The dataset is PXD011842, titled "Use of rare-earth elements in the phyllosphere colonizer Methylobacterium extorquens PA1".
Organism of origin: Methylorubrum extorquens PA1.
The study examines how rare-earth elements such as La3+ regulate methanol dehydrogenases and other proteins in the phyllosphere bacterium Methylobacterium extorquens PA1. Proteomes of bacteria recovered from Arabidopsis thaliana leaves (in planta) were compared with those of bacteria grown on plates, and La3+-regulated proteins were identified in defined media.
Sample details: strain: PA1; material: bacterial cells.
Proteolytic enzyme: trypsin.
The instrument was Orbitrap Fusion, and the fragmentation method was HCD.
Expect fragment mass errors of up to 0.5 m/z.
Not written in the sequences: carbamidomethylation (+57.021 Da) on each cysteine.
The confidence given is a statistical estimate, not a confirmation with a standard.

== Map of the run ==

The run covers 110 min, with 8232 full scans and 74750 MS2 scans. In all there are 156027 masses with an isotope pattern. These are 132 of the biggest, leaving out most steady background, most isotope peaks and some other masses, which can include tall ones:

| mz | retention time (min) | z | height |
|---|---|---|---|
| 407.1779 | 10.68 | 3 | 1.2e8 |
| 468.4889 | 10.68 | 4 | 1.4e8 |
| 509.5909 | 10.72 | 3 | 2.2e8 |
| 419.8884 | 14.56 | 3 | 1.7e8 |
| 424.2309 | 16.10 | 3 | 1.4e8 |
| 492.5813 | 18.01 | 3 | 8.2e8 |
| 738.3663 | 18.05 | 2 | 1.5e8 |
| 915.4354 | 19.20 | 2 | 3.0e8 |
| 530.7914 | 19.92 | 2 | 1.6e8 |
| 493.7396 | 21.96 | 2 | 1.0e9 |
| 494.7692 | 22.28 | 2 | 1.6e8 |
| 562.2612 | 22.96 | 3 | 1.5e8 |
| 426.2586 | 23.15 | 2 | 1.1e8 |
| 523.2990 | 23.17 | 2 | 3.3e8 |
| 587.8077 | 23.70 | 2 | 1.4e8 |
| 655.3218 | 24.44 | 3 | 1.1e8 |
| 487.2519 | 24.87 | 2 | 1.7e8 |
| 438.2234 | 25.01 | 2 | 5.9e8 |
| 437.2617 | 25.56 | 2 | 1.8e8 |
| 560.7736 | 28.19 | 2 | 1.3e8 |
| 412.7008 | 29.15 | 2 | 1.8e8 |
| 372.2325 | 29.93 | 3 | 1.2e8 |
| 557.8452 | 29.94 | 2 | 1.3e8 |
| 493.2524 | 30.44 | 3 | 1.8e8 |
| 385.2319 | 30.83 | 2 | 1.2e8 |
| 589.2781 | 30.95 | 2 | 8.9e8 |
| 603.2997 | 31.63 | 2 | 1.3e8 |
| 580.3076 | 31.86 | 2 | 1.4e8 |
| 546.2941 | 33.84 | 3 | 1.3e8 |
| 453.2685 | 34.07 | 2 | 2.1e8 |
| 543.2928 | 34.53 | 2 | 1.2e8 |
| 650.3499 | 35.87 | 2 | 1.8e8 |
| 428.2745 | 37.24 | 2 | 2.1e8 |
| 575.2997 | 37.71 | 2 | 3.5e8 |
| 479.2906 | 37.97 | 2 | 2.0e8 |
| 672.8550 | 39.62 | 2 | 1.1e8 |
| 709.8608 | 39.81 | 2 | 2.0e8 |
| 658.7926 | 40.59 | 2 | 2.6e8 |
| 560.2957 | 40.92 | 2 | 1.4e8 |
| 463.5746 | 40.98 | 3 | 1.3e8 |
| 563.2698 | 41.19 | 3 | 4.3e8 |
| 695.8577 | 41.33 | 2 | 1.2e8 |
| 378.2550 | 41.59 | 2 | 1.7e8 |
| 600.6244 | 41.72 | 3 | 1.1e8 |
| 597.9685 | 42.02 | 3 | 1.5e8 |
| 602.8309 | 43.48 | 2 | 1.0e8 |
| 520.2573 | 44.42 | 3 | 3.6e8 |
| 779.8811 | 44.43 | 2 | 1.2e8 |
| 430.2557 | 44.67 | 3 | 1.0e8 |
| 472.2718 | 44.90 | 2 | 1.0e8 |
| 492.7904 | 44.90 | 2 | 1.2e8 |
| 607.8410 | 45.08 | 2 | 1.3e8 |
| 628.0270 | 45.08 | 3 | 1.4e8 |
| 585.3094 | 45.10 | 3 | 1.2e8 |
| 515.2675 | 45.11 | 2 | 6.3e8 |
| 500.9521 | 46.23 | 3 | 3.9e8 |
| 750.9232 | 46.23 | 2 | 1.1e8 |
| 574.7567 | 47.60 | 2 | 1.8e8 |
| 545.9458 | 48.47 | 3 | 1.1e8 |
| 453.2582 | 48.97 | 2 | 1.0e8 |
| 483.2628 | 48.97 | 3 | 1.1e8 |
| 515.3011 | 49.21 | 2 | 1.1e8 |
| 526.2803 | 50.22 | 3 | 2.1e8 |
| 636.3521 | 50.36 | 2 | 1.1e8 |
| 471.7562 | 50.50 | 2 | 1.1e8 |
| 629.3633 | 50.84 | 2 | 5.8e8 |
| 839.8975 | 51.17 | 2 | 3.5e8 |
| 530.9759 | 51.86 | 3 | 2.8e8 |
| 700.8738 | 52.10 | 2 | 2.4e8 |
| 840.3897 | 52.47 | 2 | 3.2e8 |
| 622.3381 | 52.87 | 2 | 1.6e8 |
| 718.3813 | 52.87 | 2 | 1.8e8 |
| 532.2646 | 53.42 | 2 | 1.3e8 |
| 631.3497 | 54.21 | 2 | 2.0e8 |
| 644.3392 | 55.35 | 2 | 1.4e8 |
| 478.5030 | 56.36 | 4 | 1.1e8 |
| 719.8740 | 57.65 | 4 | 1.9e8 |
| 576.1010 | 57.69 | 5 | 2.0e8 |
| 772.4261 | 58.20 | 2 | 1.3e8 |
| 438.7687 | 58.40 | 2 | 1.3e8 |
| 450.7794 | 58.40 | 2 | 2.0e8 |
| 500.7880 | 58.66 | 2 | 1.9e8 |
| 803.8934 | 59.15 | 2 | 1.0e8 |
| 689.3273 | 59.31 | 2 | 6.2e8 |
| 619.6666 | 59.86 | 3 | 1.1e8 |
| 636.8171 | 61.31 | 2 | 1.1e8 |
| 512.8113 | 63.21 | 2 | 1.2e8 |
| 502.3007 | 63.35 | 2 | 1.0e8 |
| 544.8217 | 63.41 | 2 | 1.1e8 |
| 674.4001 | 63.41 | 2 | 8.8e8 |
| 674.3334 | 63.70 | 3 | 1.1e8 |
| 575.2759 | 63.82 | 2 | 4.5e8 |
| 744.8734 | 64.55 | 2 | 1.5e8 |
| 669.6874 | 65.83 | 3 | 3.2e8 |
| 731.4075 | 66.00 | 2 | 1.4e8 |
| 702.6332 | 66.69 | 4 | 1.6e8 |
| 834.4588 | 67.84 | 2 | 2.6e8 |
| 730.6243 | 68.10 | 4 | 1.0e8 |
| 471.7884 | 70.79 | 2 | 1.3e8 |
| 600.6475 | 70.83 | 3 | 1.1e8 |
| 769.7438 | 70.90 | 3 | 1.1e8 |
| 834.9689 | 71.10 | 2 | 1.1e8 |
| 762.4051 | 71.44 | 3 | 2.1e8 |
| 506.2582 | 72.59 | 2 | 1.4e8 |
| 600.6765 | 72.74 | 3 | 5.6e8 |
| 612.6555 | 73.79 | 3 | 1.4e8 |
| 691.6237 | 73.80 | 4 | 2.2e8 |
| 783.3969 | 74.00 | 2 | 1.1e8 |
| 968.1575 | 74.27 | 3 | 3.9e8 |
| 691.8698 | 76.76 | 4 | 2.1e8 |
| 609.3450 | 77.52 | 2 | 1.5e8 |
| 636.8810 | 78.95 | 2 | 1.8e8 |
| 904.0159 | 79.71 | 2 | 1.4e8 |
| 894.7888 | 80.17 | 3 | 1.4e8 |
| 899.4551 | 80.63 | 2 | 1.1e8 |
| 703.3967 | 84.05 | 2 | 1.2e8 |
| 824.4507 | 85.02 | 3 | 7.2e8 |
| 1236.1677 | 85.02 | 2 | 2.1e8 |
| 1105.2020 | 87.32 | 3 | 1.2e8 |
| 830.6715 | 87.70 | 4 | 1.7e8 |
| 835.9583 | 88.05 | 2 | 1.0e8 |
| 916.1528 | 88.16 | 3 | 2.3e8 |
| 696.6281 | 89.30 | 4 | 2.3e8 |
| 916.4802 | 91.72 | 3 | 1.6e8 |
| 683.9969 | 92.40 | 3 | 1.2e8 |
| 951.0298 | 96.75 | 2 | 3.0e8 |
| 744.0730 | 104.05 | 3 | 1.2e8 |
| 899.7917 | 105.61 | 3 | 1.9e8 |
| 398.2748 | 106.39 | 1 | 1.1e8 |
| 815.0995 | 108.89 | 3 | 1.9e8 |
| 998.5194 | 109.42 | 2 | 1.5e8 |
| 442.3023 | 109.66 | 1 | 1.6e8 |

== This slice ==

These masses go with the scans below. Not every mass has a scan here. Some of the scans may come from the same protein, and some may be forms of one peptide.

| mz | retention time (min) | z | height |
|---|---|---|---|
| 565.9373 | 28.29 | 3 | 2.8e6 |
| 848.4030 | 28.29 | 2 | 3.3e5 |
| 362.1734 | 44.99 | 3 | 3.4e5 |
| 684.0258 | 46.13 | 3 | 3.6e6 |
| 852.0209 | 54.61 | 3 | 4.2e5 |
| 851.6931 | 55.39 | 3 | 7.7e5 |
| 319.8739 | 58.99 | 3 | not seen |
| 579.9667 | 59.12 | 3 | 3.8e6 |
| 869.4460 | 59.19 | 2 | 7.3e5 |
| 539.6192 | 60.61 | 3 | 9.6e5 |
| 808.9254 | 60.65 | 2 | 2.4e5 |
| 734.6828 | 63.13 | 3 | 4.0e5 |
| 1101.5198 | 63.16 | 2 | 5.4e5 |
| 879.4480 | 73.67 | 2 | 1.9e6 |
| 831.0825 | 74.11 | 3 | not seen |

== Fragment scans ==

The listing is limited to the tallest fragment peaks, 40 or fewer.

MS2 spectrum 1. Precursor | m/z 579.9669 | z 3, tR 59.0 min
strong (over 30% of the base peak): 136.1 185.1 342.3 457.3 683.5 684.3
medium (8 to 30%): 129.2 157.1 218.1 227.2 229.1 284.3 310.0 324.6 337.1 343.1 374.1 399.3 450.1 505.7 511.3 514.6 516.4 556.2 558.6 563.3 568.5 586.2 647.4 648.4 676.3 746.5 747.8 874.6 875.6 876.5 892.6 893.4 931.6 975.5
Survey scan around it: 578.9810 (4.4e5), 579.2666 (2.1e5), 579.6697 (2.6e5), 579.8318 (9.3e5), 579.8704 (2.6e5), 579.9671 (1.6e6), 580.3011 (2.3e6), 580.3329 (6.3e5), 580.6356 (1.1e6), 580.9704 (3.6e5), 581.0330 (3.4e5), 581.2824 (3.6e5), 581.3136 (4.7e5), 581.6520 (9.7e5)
Ion assignments:
y2 +YK: 310.0
y3 +F: 457.3
y3^2: 229.1
y4 +E: 586.2
y5 +P: 683.5
y5^2: 342.3
b2 +IA: 185.1
b4 +QH: 450.1
b5 +L: 563.3
b6 +I: 676.3
b8 +DT: 892.6
a6: 648.4
a2 or b3^2: 157.1
Y immonium: 136.1
y5 M+1: 684.3
Leading candidate: IAQHLIDTYPEFYK (prob. 0.99)

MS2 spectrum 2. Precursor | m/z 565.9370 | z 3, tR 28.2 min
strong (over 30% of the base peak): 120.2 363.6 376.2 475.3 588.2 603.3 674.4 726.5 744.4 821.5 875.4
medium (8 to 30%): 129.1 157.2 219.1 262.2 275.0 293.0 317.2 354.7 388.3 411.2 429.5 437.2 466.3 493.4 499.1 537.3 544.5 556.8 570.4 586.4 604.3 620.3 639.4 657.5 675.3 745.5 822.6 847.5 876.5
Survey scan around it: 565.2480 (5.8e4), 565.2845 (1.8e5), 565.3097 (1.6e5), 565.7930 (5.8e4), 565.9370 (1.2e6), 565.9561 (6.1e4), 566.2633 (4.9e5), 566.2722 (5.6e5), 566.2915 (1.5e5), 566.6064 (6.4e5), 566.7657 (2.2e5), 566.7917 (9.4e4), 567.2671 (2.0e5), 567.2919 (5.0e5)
Ion assignments:
y2 +SR: 262.2
y3 +N: 376.2
y4 +V: 475.3
y5 +Q: 603.3
y6 +A: 674.4
y7 +F: 821.5
b8: 570.4
b9 +S: 657.5
b10 +S: 744.4
b11 +M: 875.4
y1-H2O: 157.2
y5-NH3: 586.4
a1: 129.1
F immonium: 120.2
y5 M+1: 604.3
y6 M+1: 675.3
b10 M+1: 745.5
y7 M+1: 822.6
b11 M+1: 876.5
Leading candidate: RGGAGGGGSSMFAQVNSR (prob. 0.99)

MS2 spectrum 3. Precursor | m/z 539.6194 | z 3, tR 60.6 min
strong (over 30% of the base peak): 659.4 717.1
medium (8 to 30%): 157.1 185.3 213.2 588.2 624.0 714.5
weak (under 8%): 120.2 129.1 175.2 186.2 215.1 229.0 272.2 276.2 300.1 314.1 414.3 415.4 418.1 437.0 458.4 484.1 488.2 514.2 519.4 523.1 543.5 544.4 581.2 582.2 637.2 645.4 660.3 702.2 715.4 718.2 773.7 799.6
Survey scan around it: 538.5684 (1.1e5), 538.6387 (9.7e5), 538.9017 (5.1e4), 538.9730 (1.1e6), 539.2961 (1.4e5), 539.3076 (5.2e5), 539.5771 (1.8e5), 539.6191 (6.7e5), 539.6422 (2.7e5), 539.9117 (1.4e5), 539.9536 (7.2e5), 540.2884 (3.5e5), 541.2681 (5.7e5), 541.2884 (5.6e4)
Ion assignments:
y1 +R: 175.2
y4 +LVR: 543.5
y8^2: 458.4
y9^2 +E: 523.1
y10^2 +M: 588.2
y11^2 +A: 624.0
y12^2 +A: 659.4
y13^2 +D: 717.1
y14^2 +L: 773.7
b2 +AL: 185.3
a2 or y1-H2O: 157.1
Leading candidate: ALDAAMEVGTDLVRR (prob. 0.99)

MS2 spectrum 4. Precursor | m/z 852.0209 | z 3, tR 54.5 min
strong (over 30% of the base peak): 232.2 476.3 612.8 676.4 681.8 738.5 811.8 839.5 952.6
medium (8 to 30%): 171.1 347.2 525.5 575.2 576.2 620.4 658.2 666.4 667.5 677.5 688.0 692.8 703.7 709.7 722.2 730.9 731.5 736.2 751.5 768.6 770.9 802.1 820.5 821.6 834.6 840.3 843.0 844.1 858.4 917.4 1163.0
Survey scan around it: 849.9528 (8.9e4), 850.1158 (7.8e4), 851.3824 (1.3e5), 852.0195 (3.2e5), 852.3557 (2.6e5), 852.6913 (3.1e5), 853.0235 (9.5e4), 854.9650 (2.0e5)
Ion assignments:
y2 +GR: 232.2
y3 +N(deam): 347.2
y4 +E: 476.3
y6 +TV: 676.4
y7 +Y: 839.5
y8 +I: 952.6
b2 +LG: 171.1
b7: 751.5
b11^2: 612.8
b12^2 +C: 692.8
b13^2 +S: 736.2
b14^2 +M: 802.1
b15^2 +I: 858.4
y6 M+1: 677.5
y7 M+1: 840.3
Leading candidate: LGACPHDCPDTCSMIYTVEN(deam)GR (prob. 0.99)

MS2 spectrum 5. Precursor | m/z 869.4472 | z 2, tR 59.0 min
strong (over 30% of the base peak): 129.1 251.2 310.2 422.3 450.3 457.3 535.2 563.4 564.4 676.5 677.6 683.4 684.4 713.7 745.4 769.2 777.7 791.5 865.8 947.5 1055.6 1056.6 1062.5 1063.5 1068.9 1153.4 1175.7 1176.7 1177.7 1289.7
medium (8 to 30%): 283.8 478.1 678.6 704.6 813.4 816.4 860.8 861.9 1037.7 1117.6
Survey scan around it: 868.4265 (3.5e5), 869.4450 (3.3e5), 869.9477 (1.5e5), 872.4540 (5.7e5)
The same neutral mass as scan 1, at another charge and at about the same time. Recurring here: that scan's b4, b5, b6, y2, y3 and y5.
Ion assignments:
y2 +YK: 310.2
y3 +F: 457.3
y5 +PE: 683.4
y7 +TY: 947.5
y8 +D: 1062.5
y9 +I: 1175.7
y12^2 +QHL: 777.7
b4: 450.3
b5 +L: 563.4
b6 +I: 676.5
b7 +D: 791.5
b9 +TY: 1055.6
y1-H2O: 129.1
y11-H2O^2: 704.6
a4: 422.3
prec-H2O^2: 860.8
y5 M+1: 684.4
Leading candidate: IAQHLIDTYPEFYK (prob. 0.99)

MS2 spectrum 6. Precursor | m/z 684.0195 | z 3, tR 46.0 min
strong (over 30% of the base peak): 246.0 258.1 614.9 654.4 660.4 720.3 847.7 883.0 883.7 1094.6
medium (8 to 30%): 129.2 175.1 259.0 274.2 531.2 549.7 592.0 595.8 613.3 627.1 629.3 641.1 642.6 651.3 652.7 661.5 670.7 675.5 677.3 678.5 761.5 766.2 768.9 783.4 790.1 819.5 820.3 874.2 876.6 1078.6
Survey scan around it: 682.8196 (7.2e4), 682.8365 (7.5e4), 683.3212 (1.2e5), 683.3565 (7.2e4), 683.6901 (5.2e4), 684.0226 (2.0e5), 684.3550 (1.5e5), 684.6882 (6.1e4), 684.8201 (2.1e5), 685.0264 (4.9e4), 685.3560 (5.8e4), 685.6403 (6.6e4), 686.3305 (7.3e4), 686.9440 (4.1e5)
Ion assignments: -
Leading candidate: none found

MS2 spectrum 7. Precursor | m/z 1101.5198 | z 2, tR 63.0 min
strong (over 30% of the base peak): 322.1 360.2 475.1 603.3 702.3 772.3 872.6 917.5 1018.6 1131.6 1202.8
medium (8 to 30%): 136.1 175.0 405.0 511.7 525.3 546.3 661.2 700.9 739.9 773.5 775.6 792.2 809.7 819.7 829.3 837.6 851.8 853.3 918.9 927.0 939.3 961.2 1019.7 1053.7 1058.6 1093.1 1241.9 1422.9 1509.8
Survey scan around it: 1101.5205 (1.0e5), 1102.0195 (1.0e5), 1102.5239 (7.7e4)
Ion assignments:
y1 +R: 175.0
y3 +GQ: 360.2
y4 +N(deam): 475.1
y5 +Q: 603.3
y6 +V: 702.3
y9 +GSA: 917.5
y10 +T: 1018.6
y11 +L: 1131.6
y12 +A: 1202.8
y14 +GY: 1422.9
y15 +S: 1509.8
b3 +TGY: 322.1
b8: 837.6
b5-H2O: 546.3
Y immonium: 136.1
y10 M+1: 1019.7
Leading candidate: TGYLEESGYALTGSAVQN(deam)GQR (prob. 0.98)

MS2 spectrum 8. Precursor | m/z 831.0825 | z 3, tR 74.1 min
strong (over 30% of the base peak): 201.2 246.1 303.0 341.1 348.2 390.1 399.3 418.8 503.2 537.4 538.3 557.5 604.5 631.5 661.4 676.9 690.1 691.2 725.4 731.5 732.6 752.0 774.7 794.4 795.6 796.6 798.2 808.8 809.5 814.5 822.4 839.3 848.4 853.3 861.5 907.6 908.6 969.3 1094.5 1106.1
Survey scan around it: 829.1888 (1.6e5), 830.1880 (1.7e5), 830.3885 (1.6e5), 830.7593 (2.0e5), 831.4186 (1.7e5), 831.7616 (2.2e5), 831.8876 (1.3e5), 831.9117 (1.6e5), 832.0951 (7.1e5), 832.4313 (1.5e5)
Ion assignments:
y2 +QR: 303.0
y3 +S: 390.1
y4 +L: 503.2
y5 +T: 604.5
y6 +G: 661.4
y7 +A: 732.6
y8 +E: 861.5
y16^2: 839.3
b6: 557.5
b8 +EQ: 814.5
Leading candidate: GDSLALEQPVYAGETVEAGTLSQR (prob. 0.90)

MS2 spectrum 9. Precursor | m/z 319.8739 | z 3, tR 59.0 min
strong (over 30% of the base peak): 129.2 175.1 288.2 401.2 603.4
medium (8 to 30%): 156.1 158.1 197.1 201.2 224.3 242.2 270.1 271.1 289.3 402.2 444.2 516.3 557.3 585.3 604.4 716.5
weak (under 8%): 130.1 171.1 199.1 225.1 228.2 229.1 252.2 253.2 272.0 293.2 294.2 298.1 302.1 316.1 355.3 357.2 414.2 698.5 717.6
Ion assignments:
y1 +R: 175.1
y2 +L: 288.2
y3 +L: 401.2
y3^2: 201.2
y4 +D: 516.3
y5 +S: 603.4
y5^2: 302.1
y6 +L: 716.5
b2 +IK: 242.2
b3 +L: 355.3
b5 +SD: 557.3
y1-NH3: 158.1
y5-H2O: 585.3
y5-H2O^2: 293.2
b2-H2O: 224.3
b5-H2O^2 or y2-H2O: 270.1
y2-NH3 or b5-NH3^2: 271.1
y3 M+1: 402.2
y5 M+1: 604.4
y6 M+1: 717.6
Leading candidate: IKLSDLLR (prob. 0.99)

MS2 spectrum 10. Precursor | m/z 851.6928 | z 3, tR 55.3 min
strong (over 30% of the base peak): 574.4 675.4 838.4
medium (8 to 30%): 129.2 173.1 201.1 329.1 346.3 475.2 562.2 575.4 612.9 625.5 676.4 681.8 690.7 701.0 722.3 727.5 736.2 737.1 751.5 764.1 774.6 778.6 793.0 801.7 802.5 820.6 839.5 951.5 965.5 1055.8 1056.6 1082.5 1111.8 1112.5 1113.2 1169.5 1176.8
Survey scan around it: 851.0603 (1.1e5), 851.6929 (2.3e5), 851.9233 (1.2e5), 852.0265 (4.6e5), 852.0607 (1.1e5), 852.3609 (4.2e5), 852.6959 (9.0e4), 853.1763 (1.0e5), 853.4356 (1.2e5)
Compared with scan 4, the neutral mass is about 0.98 Da lighter. The peaks in common include scan 4's b11^2, b13^2 and b14^2.
Ion assignments:
y3 +NGR: 346.3
y4 +E: 475.2
y5 +V: 574.4
y6 +T: 675.4
y7 +Y: 838.4
y8 +I: 951.5
y9 +M: 1082.5
y10 +S: 1169.5
b10^2: 562.2
b11^2 +T: 612.9
b13^2 +CS: 736.2
b14^2 +M: 801.7
b13-H2O^2: 727.5
b14-H2O^2: 793.0
y5 M+1: 575.4
y6 M+1: 676.4
y7 M+1: 839.5
Leading candidate: LGACPHDCPDTCSMIYTVENGR (prob. 0.99)

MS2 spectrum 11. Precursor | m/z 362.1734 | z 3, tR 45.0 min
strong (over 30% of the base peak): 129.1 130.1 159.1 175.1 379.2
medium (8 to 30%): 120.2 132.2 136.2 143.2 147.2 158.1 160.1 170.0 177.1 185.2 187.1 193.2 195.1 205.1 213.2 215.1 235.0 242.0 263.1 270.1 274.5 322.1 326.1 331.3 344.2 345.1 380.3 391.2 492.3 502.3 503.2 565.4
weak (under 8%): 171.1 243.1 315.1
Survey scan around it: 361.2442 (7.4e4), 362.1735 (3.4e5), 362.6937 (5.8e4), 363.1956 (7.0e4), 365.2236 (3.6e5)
Ion assignments:
y1 +R: 175.1
y2 +F: 322.1
y3 +G: 379.2
b3 +KMM: 391.2
y1-NH3: 158.1
W immonium: 159.1
y3 M+1: 380.3
Leading candidate: KMMEWGFR (prob. 0.99)

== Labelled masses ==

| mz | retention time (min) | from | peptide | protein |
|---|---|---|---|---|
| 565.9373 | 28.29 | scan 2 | RGGAGGGGSSMFAQVNSR | serine-type D-Ala-D-Ala carboxypeptidase (A0AAX3WBS2) |
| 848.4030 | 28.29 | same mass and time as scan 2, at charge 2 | RGGAGGGGSSMFAQVNSR | serine-type D-Ala-D-Ala carboxypeptidase (A0AAX3WBS2) |
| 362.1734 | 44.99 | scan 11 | KMMEWGFR | serine-type D-Ala-D-Ala carboxypeptidase (A0AAX3WBS2) |
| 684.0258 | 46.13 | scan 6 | no label | - |
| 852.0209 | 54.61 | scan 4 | LGACPHDCPDTCSMIYTVEN(deam)GR | Putative molybdopterin oxidoreductase (A0A2N9ATN1) |
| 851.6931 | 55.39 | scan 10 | LGACPHDCPDTCSMIYTVENGR | Putative molybdopterin oxidoreductase (A0A2N9ATN1) |
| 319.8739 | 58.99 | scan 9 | IKLSDLLR | serine-type D-Ala-D-Ala carboxypeptidase (A0AAX3WBS2) |
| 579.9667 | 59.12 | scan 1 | IAQHLIDTYPEFYK | serine-type D-Ala-D-Ala carboxypeptidase (A0AAX3WBS2) |
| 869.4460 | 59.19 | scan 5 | IAQHLIDTYPEFYK | serine-type D-Ala-D-Ala carboxypeptidase (A0AAX3WBS2) |
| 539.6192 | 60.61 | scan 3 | ALDAAMEVGTDLVRR | serine-type D-Ala-D-Ala carboxypeptidase (A0AAX3WBS2) |
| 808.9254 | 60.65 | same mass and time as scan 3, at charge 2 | ALDAAMEVGTDLVRR | serine-type D-Ala-D-Ala carboxypeptidase (A0AAX3WBS2) |
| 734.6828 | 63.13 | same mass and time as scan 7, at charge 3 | TGYLEESGYALTGSAVQN(deam)GQR | serine-type D-Ala-D-Ala carboxypeptidase (A0AAX3WBS2) |
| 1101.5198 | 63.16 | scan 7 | TGYLEESGYALTGSAVQN(deam)GQR | serine-type D-Ala-D-Ala carboxypeptidase (A0AAX3WBS2) |
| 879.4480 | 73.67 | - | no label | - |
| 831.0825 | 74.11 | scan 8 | GDSLALEQPVYAGETVEAGTLSQR | serine-type D-Ala-D-Ala carboxypeptidase (A0AAX3WBS2) |

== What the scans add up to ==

- Scans 1, 2, 3, 5, 7, 8, 9 and 11: 7 peptides of serine-type D-Ala-D-Ala carboxypeptidase (KEC54_16275, A0AAX3WBS2, Methylorubrum extorquens). These scans cover residues 100-125, 189-202, 234-254, 274-281 and 356-394 of its 418 residues.